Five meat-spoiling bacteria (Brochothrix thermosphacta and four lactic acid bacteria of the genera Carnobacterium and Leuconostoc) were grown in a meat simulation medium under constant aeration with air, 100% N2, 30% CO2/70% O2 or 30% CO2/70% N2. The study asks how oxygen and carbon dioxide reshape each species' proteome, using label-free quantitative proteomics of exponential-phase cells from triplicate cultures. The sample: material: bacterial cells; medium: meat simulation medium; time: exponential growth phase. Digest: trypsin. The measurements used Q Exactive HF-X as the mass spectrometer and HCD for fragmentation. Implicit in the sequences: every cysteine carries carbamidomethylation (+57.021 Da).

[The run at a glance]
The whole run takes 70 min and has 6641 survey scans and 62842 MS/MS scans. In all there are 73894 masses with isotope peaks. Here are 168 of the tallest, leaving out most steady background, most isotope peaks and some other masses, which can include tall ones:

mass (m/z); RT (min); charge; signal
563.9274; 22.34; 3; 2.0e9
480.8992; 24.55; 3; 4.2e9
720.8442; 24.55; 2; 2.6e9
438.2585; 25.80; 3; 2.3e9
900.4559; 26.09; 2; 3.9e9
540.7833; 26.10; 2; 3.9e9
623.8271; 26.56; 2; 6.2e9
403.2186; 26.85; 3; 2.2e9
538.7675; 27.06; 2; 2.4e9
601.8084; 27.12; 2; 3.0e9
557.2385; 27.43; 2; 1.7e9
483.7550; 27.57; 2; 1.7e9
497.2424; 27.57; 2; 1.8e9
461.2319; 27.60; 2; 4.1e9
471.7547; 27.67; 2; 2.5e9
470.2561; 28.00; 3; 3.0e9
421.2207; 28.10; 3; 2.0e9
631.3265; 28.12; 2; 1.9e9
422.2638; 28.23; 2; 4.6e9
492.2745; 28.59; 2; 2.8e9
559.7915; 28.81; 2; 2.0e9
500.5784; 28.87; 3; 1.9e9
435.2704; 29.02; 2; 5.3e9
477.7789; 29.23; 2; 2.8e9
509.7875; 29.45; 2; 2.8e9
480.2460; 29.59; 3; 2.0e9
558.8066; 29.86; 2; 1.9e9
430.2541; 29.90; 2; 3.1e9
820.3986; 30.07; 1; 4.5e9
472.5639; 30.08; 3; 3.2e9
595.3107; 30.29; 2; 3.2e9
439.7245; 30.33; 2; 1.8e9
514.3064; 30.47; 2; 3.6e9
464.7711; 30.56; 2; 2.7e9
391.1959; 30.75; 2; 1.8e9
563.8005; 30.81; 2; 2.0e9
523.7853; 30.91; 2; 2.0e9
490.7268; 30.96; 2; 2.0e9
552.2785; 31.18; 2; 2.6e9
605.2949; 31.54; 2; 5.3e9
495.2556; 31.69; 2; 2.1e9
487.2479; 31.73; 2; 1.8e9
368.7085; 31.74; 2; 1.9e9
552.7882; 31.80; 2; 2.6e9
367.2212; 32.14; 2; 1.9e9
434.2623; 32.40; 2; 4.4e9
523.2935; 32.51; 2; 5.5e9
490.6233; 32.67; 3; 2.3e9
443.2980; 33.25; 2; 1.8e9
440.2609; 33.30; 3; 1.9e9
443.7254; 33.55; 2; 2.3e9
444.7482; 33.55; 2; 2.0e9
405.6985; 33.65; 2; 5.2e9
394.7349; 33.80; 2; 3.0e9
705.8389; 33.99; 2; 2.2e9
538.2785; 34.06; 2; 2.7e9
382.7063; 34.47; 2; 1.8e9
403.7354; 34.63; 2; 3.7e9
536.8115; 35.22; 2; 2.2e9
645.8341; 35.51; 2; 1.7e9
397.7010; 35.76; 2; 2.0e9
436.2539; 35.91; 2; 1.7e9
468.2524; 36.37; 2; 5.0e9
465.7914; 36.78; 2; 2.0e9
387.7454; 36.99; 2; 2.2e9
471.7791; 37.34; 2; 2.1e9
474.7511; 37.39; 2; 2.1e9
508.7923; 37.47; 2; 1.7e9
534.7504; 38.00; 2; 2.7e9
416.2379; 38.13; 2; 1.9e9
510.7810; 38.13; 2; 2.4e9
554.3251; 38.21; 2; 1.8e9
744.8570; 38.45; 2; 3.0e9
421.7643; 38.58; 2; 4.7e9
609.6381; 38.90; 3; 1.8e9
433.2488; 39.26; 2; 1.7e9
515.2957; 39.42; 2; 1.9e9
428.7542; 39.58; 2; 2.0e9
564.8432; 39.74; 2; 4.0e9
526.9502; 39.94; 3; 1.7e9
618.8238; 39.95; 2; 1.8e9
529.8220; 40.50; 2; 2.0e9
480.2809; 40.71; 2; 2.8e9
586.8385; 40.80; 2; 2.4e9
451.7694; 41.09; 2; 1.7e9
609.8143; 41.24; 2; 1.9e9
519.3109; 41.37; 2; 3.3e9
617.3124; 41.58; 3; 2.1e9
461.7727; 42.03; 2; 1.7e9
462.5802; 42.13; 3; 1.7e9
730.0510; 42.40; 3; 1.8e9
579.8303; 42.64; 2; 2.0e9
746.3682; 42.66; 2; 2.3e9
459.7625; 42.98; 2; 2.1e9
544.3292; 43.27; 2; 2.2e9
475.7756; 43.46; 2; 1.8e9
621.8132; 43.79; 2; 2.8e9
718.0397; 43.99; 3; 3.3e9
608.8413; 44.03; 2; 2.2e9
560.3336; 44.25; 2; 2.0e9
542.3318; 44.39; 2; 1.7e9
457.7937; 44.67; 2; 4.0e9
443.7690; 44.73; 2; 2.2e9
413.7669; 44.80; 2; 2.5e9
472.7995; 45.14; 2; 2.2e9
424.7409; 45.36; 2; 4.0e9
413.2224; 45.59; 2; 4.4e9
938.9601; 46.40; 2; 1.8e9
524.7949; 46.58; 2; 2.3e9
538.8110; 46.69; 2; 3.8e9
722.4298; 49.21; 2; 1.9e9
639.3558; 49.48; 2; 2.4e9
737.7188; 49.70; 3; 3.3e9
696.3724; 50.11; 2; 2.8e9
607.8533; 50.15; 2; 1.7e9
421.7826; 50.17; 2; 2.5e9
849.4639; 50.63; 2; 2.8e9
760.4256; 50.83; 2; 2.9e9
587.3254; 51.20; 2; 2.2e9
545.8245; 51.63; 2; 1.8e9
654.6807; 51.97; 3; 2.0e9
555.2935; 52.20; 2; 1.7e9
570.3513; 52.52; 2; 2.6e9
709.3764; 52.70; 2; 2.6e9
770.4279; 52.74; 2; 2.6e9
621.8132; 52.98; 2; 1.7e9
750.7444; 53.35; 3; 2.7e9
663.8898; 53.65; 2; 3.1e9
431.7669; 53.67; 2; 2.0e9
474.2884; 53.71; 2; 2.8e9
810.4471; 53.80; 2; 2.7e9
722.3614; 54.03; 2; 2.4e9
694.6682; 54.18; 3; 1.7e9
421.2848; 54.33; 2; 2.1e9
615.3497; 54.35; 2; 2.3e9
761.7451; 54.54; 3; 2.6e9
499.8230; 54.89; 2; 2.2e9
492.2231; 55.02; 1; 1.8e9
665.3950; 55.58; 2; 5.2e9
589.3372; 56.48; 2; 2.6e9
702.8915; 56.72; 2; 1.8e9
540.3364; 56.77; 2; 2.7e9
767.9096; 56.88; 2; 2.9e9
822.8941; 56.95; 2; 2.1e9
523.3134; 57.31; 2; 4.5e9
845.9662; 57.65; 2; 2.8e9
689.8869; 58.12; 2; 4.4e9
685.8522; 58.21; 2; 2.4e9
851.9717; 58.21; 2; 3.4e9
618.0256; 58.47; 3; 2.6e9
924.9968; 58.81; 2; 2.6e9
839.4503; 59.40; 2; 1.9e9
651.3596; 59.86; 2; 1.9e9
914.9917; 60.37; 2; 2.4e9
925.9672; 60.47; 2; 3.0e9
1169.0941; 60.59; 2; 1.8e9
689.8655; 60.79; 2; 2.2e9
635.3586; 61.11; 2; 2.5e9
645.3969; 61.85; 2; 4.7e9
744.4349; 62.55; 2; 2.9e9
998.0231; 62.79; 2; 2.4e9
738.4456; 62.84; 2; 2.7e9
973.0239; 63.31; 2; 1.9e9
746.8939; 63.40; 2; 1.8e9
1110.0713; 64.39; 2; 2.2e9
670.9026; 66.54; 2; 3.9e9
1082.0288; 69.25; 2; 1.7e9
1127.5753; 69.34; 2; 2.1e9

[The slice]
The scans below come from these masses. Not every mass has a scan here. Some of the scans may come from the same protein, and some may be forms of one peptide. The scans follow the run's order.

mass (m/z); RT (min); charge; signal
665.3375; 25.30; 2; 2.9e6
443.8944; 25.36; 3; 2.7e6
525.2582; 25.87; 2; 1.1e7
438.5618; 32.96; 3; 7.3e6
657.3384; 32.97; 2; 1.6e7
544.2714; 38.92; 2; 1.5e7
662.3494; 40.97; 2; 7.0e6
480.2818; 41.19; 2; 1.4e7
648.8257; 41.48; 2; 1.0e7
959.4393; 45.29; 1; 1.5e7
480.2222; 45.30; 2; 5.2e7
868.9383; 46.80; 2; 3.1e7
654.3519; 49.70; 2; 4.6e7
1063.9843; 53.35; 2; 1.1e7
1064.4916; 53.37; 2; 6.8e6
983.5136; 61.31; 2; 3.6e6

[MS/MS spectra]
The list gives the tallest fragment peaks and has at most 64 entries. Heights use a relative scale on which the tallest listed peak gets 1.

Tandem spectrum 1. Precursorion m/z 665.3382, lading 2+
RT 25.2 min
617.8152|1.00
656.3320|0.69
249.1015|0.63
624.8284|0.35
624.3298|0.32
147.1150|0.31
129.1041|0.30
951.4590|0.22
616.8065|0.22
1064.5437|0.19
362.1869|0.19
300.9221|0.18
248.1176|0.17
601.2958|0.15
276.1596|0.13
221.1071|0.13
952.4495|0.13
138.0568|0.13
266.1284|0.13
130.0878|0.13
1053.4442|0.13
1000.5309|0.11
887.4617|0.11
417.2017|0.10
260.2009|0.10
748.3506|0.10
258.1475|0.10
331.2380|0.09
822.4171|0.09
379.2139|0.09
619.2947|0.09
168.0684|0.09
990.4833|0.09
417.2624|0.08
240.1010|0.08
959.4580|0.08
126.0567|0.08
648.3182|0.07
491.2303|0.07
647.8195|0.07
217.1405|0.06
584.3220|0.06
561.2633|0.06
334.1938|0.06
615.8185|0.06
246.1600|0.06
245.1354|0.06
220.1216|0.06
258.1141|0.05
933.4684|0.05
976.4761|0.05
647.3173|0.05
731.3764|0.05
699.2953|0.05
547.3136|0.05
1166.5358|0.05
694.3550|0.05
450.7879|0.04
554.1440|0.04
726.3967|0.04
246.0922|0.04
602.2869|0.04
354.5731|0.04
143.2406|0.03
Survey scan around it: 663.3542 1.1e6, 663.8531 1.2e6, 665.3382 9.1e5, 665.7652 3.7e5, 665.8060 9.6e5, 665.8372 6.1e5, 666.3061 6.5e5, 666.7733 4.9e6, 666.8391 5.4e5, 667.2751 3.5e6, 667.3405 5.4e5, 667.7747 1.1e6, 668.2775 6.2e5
Assigned peaks: 147.1150 = y1 +K, 260.2009 = y2 +I, 331.2380 = y3 +A, 547.3136 = y5 +SE, 694.3550 = y6 +M(ox), 822.4171 = y7 +Q, 951.4590 = y8 +E, 1064.5437 = y9 +I, 266.1284 = b2 +QH, 379.2139 = b3 +I, 129.1041 = y1-H2O, 130.0878 = y1-NH3, 887.4617 = y8-CH4SO, 248.1176 = b2-H2O, 249.1015 = b2-NH3, 362.1869 = b3-NH3, 491.2303 = b4-NH3, 619.2947 = b5-NH3, 1053.4442 = b9-NH3, 1166.5358 = b10-NH3, 656.3320 = parent-H2O 2+, 240.1010 = internal EQ-H2O, 258.1141 = internal EQ
Sequences that fit:
1. QHIEQM(ox)SEAIK (0.99)
Protein: 6-phospho-beta-glucosidase (RAK27_12910, A0AAW9K7Z4)

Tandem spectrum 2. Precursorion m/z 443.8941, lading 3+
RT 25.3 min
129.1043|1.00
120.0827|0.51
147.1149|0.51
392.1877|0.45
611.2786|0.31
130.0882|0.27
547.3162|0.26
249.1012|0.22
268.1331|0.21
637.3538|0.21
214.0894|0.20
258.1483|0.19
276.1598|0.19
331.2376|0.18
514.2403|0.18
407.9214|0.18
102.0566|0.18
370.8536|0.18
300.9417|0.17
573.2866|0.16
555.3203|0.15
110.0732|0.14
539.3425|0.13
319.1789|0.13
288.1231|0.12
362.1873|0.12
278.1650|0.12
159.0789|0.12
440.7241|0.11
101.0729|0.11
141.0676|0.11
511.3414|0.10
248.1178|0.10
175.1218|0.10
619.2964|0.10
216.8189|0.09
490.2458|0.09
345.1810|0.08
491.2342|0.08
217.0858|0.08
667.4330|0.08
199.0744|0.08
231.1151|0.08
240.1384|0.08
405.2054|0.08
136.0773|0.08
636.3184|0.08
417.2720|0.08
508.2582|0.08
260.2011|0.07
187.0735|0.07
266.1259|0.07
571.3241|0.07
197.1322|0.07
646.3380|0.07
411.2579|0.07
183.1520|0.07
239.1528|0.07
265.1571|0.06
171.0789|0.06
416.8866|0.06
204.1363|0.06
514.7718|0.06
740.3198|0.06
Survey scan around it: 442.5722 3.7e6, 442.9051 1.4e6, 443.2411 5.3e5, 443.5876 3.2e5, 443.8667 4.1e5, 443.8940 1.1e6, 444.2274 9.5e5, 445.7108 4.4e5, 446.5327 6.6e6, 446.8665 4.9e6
The same neutral mass as scan 1, at another charge and at about the same time. The peaks in common include that scan's b2, y1, y2, y3 and y5.
Assigned peaks: 147.1149 = y1 +K, 260.2011 = y2 +I, 331.2376 = y3 +A, 547.3162 = y5 +SE, 266.1259 = b2 +QH, 508.2582 = b4 +IE, 636.3184 = b5 +Q, 129.1043 = y1-H2O, 130.0882 = y1-NH3, 265.1571 = y5-H2O 2+, 248.1178 = b2-H2O, 249.1012 = b2-NH3, 362.1873 = b3-NH3, 490.2458 = b4-H2O, 491.2342 = b4-NH3, 619.2964 = b5-NH3, 101.0729 = a1, 288.1231 = internal SEA, 102.0566 = imm E, 110.0732 = imm H
Sequences that fit:
1. QHIEQM(ox)SEAIK (0.99)
Protein: 6-phospho-beta-glucosidase (RAK27_12910, A0AAW9K7Z4)

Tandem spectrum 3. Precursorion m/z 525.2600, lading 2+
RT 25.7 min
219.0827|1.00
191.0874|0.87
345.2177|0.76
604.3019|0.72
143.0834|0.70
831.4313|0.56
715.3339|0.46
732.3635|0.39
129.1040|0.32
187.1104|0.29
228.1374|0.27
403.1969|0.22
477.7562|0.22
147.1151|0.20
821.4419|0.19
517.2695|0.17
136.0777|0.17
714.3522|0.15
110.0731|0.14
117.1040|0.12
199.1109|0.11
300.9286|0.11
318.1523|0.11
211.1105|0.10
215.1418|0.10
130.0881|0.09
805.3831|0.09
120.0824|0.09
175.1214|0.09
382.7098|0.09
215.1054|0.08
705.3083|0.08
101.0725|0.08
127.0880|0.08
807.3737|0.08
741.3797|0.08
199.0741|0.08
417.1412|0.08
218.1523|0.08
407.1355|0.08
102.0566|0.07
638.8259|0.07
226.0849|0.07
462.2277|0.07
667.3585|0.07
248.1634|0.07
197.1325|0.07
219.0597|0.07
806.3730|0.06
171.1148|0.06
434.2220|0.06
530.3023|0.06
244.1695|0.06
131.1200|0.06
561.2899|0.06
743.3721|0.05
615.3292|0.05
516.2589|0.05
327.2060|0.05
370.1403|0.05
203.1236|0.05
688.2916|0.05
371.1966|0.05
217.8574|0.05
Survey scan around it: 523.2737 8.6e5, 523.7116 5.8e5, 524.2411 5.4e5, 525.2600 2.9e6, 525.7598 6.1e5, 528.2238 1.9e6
Assigned peaks: 147.1151 = y1 +K, 248.1634 = y2 +T, 345.2177 = y3 +P, 517.2695 = y5 +GD, 604.3019 = y6 +S, 732.3635 = y7 +Q, 831.4313 = y8 +V, 219.0827 = b2 +SM, 318.1523 = b3 +V, 129.1040 = y1-H2O, 130.0881 = y1-NH3, 327.2060 = y3-H2O, 714.3522 = y7-H2O, 715.3339 = y7-NH3, 191.0874 = a2, 171.1148 = internal PT-CO, 199.1109 = internal PT, 228.1374 = internal VQ, 101.0725 = imm Q
Sequences that fit:
1. SMVQSGDPTK (0.99)
Protein: 6-phospho-beta-glucosidase (RAK27_12910, A0AAW9K7Z4)

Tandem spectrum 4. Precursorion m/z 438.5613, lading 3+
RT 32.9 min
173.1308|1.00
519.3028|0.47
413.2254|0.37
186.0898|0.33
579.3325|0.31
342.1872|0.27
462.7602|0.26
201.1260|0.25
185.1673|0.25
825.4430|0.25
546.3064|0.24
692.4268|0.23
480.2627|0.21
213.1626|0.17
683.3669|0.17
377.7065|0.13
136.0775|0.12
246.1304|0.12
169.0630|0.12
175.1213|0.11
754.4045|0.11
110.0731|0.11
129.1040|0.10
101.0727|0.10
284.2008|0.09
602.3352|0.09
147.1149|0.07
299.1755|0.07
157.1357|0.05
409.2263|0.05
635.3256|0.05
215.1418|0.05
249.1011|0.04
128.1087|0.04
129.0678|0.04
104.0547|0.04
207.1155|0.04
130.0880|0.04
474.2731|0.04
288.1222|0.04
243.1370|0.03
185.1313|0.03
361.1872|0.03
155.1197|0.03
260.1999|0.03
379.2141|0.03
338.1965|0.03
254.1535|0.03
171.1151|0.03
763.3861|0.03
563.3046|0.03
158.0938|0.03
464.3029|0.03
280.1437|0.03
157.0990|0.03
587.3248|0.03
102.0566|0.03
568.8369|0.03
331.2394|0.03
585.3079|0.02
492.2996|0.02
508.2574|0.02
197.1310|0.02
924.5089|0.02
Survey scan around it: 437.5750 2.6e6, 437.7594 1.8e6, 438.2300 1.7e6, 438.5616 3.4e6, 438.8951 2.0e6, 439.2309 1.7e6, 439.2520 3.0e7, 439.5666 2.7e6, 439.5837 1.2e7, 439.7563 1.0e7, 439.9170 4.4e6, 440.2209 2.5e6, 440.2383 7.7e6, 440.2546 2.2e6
Compared with scan 2, this peptide measures about 16.00 Da lighter. Recurring here: scan 2's b4, y1, y2 and y3.
Assigned peaks: 147.1149 = y1 +K, 260.1999 = y2 +I, 331.2394 = y3 +A, 379.2141 = b3 +QHI, 508.2574 = b4 +E, 129.1040 = y1-H2O, 130.0880 = y1-NH3, 249.1011 = b2-NH3, 101.0727 = a1, 480.2627 = a4, 102.0566 = imm E, 104.0547 = imm M, 110.0731 = imm H
Sequences that fit:
1. QHIEQMSEAIK (0.90)
Protein: 6-phospho-beta-glucosidase (RAK27_12910, A0AAW9K7Z4)

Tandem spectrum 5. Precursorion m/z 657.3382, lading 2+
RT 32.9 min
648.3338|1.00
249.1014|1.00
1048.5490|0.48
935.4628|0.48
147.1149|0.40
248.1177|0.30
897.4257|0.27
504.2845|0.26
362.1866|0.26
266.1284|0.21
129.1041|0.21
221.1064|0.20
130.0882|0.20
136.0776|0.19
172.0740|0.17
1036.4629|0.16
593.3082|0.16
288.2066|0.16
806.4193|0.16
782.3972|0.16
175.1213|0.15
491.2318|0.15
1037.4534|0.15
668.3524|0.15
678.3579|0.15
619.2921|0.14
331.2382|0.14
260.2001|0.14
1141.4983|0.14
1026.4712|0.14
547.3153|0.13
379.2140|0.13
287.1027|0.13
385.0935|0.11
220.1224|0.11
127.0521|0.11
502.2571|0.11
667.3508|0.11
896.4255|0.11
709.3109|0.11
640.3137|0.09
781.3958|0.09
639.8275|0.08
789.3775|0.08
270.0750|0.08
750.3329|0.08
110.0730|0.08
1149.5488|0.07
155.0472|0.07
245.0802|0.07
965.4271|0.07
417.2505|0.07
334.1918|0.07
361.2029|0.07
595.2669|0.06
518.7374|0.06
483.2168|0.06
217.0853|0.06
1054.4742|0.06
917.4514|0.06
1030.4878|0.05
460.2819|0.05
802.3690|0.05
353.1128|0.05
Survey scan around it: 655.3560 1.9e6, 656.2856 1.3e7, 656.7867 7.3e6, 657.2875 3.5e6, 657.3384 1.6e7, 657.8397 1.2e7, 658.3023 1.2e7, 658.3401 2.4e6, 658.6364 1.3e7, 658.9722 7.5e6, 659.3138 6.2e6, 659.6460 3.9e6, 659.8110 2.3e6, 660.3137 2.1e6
Same neutral mass as scan 4, in a different charge state and at about the same time. Shared peaks include that scan's b3, y1, y2 and y3.
Assigned peaks: 147.1149 = y1 +K, 260.2001 = y2 +I, 331.2382 = y3 +A, 460.2819 = y4 +E, 547.3153 = y5 +S, 678.3579 = y6 +M, 806.4193 = y7 +Q, 935.4628 = y8 +E, 1048.5490 = y9 +I, 593.3082 = y10 2+ +H, 266.1284 = b2 +QH, 379.2140 = b3 +I, 1054.4742 = b9, 129.1041 = y1-H2O, 130.0882 = y1-NH3, 917.4514 = y8-H2O, 248.1177 = b2-H2O, 249.1014 = b2-NH3, 361.2029 = b3-H2O, 362.1866 = b3-NH3, 491.2318 = b4-NH3, 619.2921 = b5-NH3, 750.3329 = b6-NH3, 965.4271 = b8-H2O, 483.2168 = b8-H2O 2+, 1036.4629 = b9-H2O, 1037.4534 = b9-NH3, 518.7374 = b9-H2O 2+, 1149.5488 = b10-H2O, 648.3338 = parent-H2O 2+, 217.0853 = internal SE, 110.0730 = imm H
Sequences that fit:
1. QHIEQMSEAIK (0.99)
Protein: 6-phospho-beta-glucosidase (RAK27_12910, A0AAW9K7Z4)
Apparently also in the isolation window: GNDEDNYSELR, charge 2, m/z 656.29; its peaks: 172.0740 = b2, 175.1213 = y1, 287.1027 = b3, 288.2066 = y2, 417.2505 = y3, 504.2845 = y4, 667.3508 = y5, 781.3958 = y6, 896.4255 = y7

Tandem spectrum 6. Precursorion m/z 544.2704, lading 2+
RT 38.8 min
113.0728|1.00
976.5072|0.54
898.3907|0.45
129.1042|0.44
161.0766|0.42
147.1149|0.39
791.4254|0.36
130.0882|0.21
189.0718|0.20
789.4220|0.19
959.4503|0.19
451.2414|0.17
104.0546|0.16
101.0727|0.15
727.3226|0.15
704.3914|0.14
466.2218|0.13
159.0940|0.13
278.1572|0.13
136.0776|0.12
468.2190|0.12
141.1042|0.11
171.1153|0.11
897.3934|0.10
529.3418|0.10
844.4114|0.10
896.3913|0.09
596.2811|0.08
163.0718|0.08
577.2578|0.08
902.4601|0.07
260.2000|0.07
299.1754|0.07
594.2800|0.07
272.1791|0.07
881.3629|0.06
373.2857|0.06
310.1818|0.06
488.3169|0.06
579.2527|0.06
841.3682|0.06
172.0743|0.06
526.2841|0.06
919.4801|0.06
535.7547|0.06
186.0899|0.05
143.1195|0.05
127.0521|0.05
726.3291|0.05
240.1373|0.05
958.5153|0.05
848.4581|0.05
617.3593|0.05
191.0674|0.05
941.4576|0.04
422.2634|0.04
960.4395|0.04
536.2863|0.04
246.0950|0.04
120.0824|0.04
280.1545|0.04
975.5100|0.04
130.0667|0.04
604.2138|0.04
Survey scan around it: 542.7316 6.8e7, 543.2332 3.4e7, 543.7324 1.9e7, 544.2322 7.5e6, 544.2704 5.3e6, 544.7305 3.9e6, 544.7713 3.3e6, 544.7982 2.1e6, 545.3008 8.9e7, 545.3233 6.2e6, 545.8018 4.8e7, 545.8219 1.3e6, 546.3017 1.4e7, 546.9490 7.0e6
Assigned peaks: 147.1149 = y1 +K, 310.1818 = y2 +Y, 844.4114 = y6, 130.0882 = y1-NH3, 535.7547 = parent-NH3 2+, 120.0824 = imm F, 136.0776 = imm Y, 159.0940 = imm W
Sequences that fit:
1. KDSFNWYK (0.90)
Protein: 6-phospho-beta-glucosidase (RAK27_12910, A0AAW9K7Z4)

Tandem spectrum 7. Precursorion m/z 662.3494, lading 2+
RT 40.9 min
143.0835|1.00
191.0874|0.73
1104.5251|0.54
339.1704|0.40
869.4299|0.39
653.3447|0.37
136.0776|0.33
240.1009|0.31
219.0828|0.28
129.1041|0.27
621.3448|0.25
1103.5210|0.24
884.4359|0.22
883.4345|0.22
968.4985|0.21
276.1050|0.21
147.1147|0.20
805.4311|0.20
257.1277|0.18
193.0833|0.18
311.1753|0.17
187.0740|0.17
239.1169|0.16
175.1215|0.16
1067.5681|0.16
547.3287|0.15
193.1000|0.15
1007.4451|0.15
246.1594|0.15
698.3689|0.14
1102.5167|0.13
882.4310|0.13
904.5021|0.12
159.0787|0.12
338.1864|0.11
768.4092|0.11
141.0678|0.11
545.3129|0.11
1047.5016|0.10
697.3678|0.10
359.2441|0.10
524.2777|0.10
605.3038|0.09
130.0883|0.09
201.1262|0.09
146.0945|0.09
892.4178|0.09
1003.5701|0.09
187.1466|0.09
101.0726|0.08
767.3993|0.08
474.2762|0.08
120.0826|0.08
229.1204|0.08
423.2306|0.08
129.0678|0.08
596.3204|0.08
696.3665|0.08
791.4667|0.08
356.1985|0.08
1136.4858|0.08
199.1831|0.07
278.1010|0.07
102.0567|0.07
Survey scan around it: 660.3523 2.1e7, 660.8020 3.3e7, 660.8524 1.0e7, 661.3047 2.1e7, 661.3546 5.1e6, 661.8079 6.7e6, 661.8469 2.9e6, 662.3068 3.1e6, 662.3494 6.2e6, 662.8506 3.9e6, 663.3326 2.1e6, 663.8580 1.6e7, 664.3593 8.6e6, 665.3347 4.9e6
Assigned peaks: 147.1147 = y1 +K, 698.3689 = y6, 869.4299 = y8 +GN, 968.4985 = y9 +V, 1067.5681 = y10 +V, 257.1277 = b2 +QQ, 356.1985 = b3 +V, 129.1041 = y1-H2O, 130.0883 = y1-NH3, 805.4311 = y8-CH4SO, 904.5021 = y9-CH4SO, 1003.5701 = y10-CH4SO, 239.1169 = b2-H2O, 240.1009 = b2-NH3, 338.1864 = b3-H2O, 339.1704 = b3-NH3, 101.0726 = a1, 653.3447 = parent-H2O 2+, 120.0826 = imm F
Sequences that fit:
1. QQVVGNFM(ox)SGLK (0.90)
Protein: 6-phospho-beta-glucosidase (RAK27_12910, A0AAW9K7Z4)
Apparently also in the isolation window: SMGYDATATFEK, charge 2, m/z 660.80; its peaks: 219.0828 = b2, 276.1050 = b3, 423.2306 = y3, 524.2777 = y4, 696.3665 = y6, 767.3993 = y7, 882.4310 = y8, 1102.5167 = y10

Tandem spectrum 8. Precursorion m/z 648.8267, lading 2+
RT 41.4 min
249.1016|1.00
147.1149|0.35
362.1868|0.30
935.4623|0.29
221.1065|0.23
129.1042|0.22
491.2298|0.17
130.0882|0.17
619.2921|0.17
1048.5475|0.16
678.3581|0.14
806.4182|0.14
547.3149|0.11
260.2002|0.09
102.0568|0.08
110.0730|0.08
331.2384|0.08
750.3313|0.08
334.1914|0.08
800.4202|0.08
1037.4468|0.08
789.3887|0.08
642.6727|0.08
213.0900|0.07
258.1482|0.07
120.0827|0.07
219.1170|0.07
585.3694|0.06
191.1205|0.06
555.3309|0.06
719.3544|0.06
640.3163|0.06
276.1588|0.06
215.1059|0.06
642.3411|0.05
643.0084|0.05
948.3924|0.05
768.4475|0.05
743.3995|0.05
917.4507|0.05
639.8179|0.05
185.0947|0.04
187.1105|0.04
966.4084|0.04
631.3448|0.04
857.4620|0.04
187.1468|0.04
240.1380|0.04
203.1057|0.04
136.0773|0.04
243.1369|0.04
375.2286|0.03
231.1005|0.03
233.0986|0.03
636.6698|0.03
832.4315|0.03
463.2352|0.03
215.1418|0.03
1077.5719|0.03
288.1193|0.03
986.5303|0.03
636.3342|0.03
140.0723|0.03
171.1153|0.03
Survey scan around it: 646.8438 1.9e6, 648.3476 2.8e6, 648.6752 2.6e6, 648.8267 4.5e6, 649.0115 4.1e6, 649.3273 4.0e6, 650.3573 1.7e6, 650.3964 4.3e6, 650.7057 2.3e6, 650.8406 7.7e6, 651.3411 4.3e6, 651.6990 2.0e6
Relative to scan 5, this peptide measures about 17.02 Da lighter. The peaks in common include scan 5's y1, y2, y3, y5, y6, y7, y8 and y9. Shifted by that mass: that scan's b2 to 249.1016, b3 to 362.1868, b9 to 1037.4468.
Assigned peaks: 147.1149 = y1 +K, 260.2002 = y2 +I, 331.2384 = y3 +A, 547.3149 = y5 +SE, 678.3581 = y6 +M, 806.4182 = y7 +Q, 935.4623 = y8 +E, 1048.5475 = y9 +I, 249.1016 = b2 +(pyro)-QH, 362.1868 = b3 +I, 491.2298 = b4 +E, 619.2921 = b5 +Q, 750.3313 = b6 +M, 966.4084 = b8 +SE, 1037.4468 = b9 +A, 129.1042 = y1-H2O, 130.0882 = y1-NH3, 789.3887 = y7-NH3, 917.4507 = y8-H2O, 948.3924 = b8-H2O, 221.1065 = a2, 334.1914 = a3, 463.2352 = a4, 639.8179 = parent-H2O 2+, 640.3163 = parent-NH3 2+, 215.1418 = internal IE-CO, 243.1369 = internal IE, 102.0568 = imm E, 110.0730 = imm H
Sequences that fit:
1. (pyro)-QHIEQMSEAIK (0.99)
Protein: 6-phospho-beta-glucosidase (RAK27_12910, A0AAW9K7Z4)

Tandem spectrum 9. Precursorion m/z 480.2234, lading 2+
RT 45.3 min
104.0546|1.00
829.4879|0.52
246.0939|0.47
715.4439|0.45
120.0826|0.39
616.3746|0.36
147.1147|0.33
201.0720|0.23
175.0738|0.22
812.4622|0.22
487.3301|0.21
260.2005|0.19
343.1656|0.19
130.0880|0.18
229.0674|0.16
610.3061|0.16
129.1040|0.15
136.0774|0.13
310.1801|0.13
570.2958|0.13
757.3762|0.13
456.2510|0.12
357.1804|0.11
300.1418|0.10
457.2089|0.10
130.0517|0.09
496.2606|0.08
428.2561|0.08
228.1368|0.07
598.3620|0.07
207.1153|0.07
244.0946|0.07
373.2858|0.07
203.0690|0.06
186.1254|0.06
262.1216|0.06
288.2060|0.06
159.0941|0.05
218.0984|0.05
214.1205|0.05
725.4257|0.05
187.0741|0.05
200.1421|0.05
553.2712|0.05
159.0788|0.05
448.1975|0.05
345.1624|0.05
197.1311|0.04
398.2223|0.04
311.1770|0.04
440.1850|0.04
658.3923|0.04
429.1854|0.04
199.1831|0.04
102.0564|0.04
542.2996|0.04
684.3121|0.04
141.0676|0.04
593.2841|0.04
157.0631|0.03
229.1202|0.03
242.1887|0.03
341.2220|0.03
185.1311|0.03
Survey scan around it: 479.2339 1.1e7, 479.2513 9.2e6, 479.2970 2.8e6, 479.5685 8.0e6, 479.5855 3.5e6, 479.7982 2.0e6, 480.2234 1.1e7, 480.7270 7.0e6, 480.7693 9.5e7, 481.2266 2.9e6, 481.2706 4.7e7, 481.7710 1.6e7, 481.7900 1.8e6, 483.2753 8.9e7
Assigned peaks: 147.1147 = y1 +K, 310.1801 = y2 +Y, 496.2606 = y3 +W, 610.3061 = y4 +N, 757.3762 = y5 +F, 203.0690 = b2 +DS, 129.1040 = y1-H2O, 130.0880 = y1-NH3, 593.2841 = y4-NH3, 175.0738 = a2, 120.0826 = imm F, 136.0774 = imm Y, 159.0941 = imm W
Sequences that fit:
1. DSFNWYK (0.99)
Protein: 6-phospho-beta-glucosidase (RAK27_12910, A0AAW9K7Z4)
Apparently also in the isolation window: MNVENIIK, charge 2, m/z 480.77; its peaks: 246.0939 = b2, 260.2005 = y2, 345.1624 = b3, 373.2858 = y3, 487.3301 = y4, 616.3746 = y5, 715.4439 = y6, 829.4879 = y7

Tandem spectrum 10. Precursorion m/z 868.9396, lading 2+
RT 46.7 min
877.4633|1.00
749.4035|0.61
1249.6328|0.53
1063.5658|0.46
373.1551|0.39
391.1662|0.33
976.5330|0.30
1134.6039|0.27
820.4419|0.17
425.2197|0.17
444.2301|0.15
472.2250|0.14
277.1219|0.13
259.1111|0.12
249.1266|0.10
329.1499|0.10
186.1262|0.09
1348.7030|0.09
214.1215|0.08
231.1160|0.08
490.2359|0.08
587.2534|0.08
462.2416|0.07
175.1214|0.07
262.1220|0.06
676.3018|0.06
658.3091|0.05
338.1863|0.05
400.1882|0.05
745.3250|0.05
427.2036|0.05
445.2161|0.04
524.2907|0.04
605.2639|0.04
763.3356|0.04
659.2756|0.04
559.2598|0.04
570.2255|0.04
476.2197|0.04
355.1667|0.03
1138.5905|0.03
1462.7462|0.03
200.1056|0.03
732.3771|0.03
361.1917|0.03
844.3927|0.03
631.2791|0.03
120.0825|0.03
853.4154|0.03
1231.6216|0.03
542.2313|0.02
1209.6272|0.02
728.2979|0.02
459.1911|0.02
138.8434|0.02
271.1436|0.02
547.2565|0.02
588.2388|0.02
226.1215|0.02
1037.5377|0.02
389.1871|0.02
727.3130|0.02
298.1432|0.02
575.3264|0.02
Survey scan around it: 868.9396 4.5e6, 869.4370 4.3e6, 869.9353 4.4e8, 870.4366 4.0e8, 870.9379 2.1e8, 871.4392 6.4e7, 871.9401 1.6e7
Assigned peaks: 575.3264 = y5, 853.4154 = y7 +YD, 1037.5377 = y9 +AL, 1138.5905 = y10 +T, 1209.6272 = y11 +A, 200.1056 = b3 +AAG, 271.1436 = b4 +A, 400.1882 = b5 +E
Sequences that fit:
1. AAGAEQATALYDSLNNK (0.90)
Protein: D-aminoacyl-tRNA deacylase (dtd, A0AAW9K3Q5)
Apparently also in the isolation window: EFNVDASVGAPQVSYR, charge 2, m/z 869.94; its peaks: 175.1214 = y1, 277.1219 = b2, 338.1863 = y2, 391.1662 = b3, 425.2197 = y3, 490.2359 = b4, 524.2907 = y4, 605.2639 = b5, 676.3018 = b6, 749.4035 = y6, 763.3356 = b7, 820.4419 = y7, 877.4633 = y8, 976.5330 = y9, 1063.5658 = y10, 1134.6039 = y11, 1249.6328 = y12, 1348.7030 = y13, 1462.7462 = y14

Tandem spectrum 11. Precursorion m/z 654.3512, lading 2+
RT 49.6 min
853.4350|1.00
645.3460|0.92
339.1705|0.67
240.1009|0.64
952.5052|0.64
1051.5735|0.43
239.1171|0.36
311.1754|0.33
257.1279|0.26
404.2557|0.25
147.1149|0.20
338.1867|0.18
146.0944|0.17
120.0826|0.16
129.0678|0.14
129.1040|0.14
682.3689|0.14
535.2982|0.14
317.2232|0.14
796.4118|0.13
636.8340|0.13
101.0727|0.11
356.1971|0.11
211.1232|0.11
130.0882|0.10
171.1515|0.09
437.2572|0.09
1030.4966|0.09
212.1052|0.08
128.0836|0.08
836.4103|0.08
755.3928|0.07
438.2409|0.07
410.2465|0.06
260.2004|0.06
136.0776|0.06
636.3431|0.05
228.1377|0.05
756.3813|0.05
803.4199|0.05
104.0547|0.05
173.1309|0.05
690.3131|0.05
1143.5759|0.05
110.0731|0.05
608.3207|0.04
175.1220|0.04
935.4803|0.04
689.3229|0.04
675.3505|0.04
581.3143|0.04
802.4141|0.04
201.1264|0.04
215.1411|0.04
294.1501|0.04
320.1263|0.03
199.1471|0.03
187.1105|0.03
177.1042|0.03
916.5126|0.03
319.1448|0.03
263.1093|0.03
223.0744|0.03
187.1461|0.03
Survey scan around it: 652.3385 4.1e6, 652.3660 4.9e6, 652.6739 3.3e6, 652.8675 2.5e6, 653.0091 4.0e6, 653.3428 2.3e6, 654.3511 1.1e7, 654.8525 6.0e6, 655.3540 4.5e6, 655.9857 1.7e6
Against scan 7, the neutral mass is about 16.00 Da lighter. Recurring here: that scan's b2, b3 and y1. Shifted by that mass: that scan's y6 to 682.3689, y8 to 853.4350, y9 to 952.5052, y10 to 1051.5735.
Assigned peaks: 147.1149 = y1 +K, 260.2004 = y2 +L, 317.2232 = y3 +G, 404.2557 = y4 +S, 535.2982 = y5 +M, 682.3689 = y6 +F, 796.4118 = y7 +N, 853.4350 = y8 +G, 952.5052 = y9 +V, 1051.5735 = y10 +V, 257.1279 = b2 +QQ, 356.1971 = b3 +V, 129.1040 = y1-H2O, 130.0882 = y1-NH3, 836.4103 = y8-NH3, 935.4803 = y9-NH3, 581.3143 = y11-H2O 2+, 239.1171 = b2-H2O, 240.1009 = b2-NH3, 338.1867 = b3-H2O, 339.1705 = b3-NH3, 437.2572 = b4-H2O, 438.2409 = b4-NH3, 608.3207 = b6-H2O, 755.3928 = b7-H2O, 756.3813 = b7-NH3, 1030.4966 = b10-H2O, 1143.5759 = b11-H2O, 101.0727 = a1, 645.3460 = parent-H2O 2+, 171.1515 = internal VV-CO, 199.1471 = internal VV, 228.1377 = internal QV, 319.1448 = internal GNF, 104.0547 = imm M, 120.0826 = imm F
Sequences that fit:
1. QQVVGNFMSGLK (0.99)
Protein: 6-phospho-beta-glucosidase (RAK27_12910, A0AAW9K7Z4)

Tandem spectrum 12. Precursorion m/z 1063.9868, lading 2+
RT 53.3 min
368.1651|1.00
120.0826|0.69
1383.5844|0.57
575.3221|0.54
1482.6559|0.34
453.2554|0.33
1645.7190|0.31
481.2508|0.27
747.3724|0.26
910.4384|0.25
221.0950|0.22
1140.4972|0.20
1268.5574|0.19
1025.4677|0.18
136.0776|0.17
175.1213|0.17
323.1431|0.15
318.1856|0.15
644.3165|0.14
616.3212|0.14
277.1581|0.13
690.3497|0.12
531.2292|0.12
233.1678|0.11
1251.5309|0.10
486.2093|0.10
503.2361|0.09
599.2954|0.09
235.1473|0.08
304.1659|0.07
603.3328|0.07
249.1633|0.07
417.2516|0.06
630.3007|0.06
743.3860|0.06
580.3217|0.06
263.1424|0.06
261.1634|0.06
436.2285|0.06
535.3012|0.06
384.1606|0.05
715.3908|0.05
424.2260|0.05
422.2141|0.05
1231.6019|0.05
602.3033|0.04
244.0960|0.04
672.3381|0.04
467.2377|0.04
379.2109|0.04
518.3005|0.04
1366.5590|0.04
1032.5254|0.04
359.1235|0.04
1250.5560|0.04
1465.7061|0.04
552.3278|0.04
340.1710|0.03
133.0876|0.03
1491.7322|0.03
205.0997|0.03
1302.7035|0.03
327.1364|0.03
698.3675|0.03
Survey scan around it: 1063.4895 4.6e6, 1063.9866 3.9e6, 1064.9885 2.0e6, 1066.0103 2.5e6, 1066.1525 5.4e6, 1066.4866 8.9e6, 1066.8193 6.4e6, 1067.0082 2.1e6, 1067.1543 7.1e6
Assigned peaks: 175.1213 = y1 +R, 304.1659 = y2 +E, 417.2516 = y3 +L, 518.3005 = y4 +T, 575.3221 = y5 +G, 690.3497 = y6 +N(deam), 747.3724 = y7 +G, 910.4384 = y8 +Y, 1025.4677 = y9 +D, 1140.4972 = y10 +D, 1268.5574 = y11 +Q, 1383.5844 = y12 +D, 1482.6559 = y13 +V, 1645.7190 = y14 +Y, 221.0950 = b2 +YG, 368.1651 = b3 +F, 481.2508 = b4 +I, 644.3165 = b5 +Y, 743.3860 = b6 +V, 672.3381 = y6-H2O, 1250.5560 = y11-H2O, 1251.5309 = y11-NH3, 1366.5590 = y12-NH3, 340.1710 = a3, 453.2554 = a4, 616.3212 = a5, 715.3908 = a6, 205.0997 = internal GF, 233.1678 = internal FI-CO, 235.1473 = internal YV-CO, 244.0960 = internal DQ, 249.1633 = internal IY-CO, 261.1634 = internal FI, 263.1424 = internal YV, 277.1581 = internal IY, 318.1856 = internal GFI, 359.1235 = internal DQD, 424.2260 = internal FIY, 120.0826 = imm F, 136.0776 = imm Y
Sequences that fit:
1. YGFIYVDQDDYGN(deam)GTLER via the M+1 peak (0.90)
Protein: 6-phospho-beta-glucosidase (RAK27_12910, A0AAW9K7Z4)

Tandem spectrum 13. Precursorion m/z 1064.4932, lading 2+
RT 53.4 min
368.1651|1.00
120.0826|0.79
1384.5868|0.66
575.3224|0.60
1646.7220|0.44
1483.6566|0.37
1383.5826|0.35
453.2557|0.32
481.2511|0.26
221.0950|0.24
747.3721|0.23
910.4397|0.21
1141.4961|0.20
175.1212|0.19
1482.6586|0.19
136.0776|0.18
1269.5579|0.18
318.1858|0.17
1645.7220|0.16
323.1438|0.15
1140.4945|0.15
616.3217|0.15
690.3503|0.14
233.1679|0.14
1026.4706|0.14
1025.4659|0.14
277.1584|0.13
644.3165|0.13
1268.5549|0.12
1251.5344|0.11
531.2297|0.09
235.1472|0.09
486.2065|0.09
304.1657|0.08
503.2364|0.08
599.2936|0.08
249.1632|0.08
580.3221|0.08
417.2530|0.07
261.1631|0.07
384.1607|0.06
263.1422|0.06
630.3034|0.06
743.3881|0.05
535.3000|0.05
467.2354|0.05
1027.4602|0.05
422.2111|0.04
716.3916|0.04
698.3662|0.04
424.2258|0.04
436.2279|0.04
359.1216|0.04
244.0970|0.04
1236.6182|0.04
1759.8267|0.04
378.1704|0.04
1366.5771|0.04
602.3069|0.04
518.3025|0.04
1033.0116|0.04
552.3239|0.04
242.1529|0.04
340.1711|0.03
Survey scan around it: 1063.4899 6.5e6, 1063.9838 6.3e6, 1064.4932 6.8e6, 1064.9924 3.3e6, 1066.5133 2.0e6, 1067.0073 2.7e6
Assigned peaks: 175.1212 = y1 +R, 304.1657 = y2 +E, 417.2530 = y3 +L, 518.3025 = y4 +T, 575.3224 = y5 +G, 690.3503 = y6 +N(deam), 747.3721 = y7 +G, 910.4397 = y8 +Y, 1025.4659 = y9 +D, 1140.4945 = y10 +D, 1268.5549 = y11 +Q, 1383.5826 = y12 +D, 1482.6586 = y13 +V, 1645.7220 = y14 +Y, 221.0950 = b2 +YG, 368.1651 = b3 +F, 481.2511 = b4 +I, 644.3165 = b5 +Y, 743.3881 = b6 +V, 1251.5344 = y11-NH3, 340.1711 = a3, 453.2557 = a4, 616.3217 = a5, 233.1679 = internal FI-CO, 235.1472 = internal YV-CO, 244.0970 = internal DQ, 249.1632 = internal IY-CO, 261.1631 = internal FI, 263.1422 = internal YV, 277.1584 = internal IY, 318.1858 = internal GFI, 359.1216 = internal DQD, 378.1704 = internal YVD, 424.2258 = internal FIY, 120.0826 = imm F, 136.0776 = imm Y, 1026.4706 = y9 isotope, 1141.4961 = y10 isotope, 1269.5579 = y11 isotope, 1384.5868 = y12 isotope, 1483.6566 = y13 isotope, 1646.7220 = y14 isotope
Sequences that fit:
1. YGFIYVDQDDYGN(deam)GTLER via the M+2 peak (0.90)
Protein: 6-phospho-beta-glucosidase (RAK27_12910, A0AAW9K7Z4)

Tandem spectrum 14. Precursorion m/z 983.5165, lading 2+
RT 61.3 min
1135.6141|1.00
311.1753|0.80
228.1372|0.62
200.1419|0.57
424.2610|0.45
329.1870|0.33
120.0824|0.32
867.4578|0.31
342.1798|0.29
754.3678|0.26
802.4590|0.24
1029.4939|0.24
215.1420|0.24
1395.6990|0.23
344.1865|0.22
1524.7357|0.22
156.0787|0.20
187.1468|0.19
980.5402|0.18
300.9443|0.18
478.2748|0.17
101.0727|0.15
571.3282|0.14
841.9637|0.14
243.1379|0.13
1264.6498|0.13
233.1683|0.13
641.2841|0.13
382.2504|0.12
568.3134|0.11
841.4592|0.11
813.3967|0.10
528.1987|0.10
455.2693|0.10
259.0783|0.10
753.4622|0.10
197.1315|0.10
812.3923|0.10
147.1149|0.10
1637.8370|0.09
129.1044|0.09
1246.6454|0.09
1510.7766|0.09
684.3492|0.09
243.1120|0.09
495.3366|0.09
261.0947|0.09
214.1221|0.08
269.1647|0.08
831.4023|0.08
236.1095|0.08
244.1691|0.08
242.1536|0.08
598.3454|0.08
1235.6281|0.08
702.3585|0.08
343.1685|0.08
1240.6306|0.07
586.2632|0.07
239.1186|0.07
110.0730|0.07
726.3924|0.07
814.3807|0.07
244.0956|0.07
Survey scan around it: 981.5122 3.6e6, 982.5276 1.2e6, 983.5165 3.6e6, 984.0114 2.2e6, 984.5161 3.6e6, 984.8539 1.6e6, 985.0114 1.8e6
Assigned peaks: 156.0787 = y1 +H, 269.1647 = y2 +L, 382.2504 = y3 +L, 495.3366 = y4 +L, 1135.6141 = y10, 568.3134 = y10 2+, 1264.6498 = y11 +E, 1395.6990 = y12 +M, 1524.7357 = y13 +E, 1637.8370 = y14 +I, 228.1372 = b2 +NI, 329.1870 = b3 +T, 702.3585 = b6 +IEM, 831.4023 = b7 +E, 1246.6454 = y11-H2O, 311.1753 = b3-H2O, 424.2610 = b4-H2O, 684.3492 = b6-H2O, 813.3967 = b7-H2O, 814.3807 = b7-NH3, 200.1419 = a2, 187.1468 = internal IT-CO, 197.1315 = internal IT-H2O, 215.1420 = internal IT, 243.1379 = internal IE, 261.0947 = internal EM, 344.1865 = internal TIE, 528.1987 = internal PGDEE, 641.2841 = internal PGDEEL, 110.0730 = imm H
Sequences that fit:
1. NITIEMEPGDEELLLLH (0.90)
Protein: 6-phospho-beta-glucosidase (RAK27_12910, A0AAW9K7Z4)

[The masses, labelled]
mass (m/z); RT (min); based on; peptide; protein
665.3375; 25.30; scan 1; QHIEQM(ox)SEAIK; 6-phospho-beta-glucosidase (A0AAW9K7Z4)
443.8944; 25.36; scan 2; QHIEQM(ox)SEAIK; 6-phospho-beta-glucosidase (A0AAW9K7Z4)
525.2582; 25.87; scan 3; SMVQSGDPTK; 6-phospho-beta-glucosidase (A0AAW9K7Z4)
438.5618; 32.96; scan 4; QHIEQMSEAIK; 6-phospho-beta-glucosidase (A0AAW9K7Z4)
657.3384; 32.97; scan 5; QHIEQMSEAIK; 6-phospho-beta-glucosidase (A0AAW9K7Z4)
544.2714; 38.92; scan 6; KDSFNWYK; 6-phospho-beta-glucosidase (A0AAW9K7Z4)
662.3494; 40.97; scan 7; QQVVGNFM(ox)SGLK; 6-phospho-beta-glucosidase (A0AAW9K7Z4)
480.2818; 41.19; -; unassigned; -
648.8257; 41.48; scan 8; (pyro)-QHIEQMSEAIK; 6-phospho-beta-glucosidase (A0AAW9K7Z4)
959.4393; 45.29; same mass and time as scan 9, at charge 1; DSFNWYK; 6-phospho-beta-glucosidase (A0AAW9K7Z4)
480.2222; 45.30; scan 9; DSFNWYK; 6-phospho-beta-glucosidase (A0AAW9K7Z4)
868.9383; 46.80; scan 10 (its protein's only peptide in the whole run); AAGAEQATALYDSLNNK; dtd (rests on one peptide)
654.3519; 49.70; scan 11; QQVVGNFMSGLK; 6-phospho-beta-glucosidase (A0AAW9K7Z4)
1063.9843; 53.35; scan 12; YGFIYVDQDDYGN(deam)GTLER via the M+1 peak; 6-phospho-beta-glucosidase (A0AAW9K7Z4)
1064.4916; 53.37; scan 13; YGFIYVDQDDYGN(deam)GTLER via the M+2 peak; 6-phospho-beta-glucosidase (A0AAW9K7Z4)
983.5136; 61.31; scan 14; NITIEMEPGDEELLLLH; 6-phospho-beta-glucosidase (A0AAW9K7Z4)

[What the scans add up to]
- Scans 1, 2, 3, 4, 5, 6, 7, 8, 9, 11, 12, 13 and 14: 7 peptides of 6-phospho-beta-glucosidase (RAK27_12910, A0AAW9K7Z4). These scans cover residues 297-313, 325-346, 409-419, 447-464 and 467-474 of its 485 residues.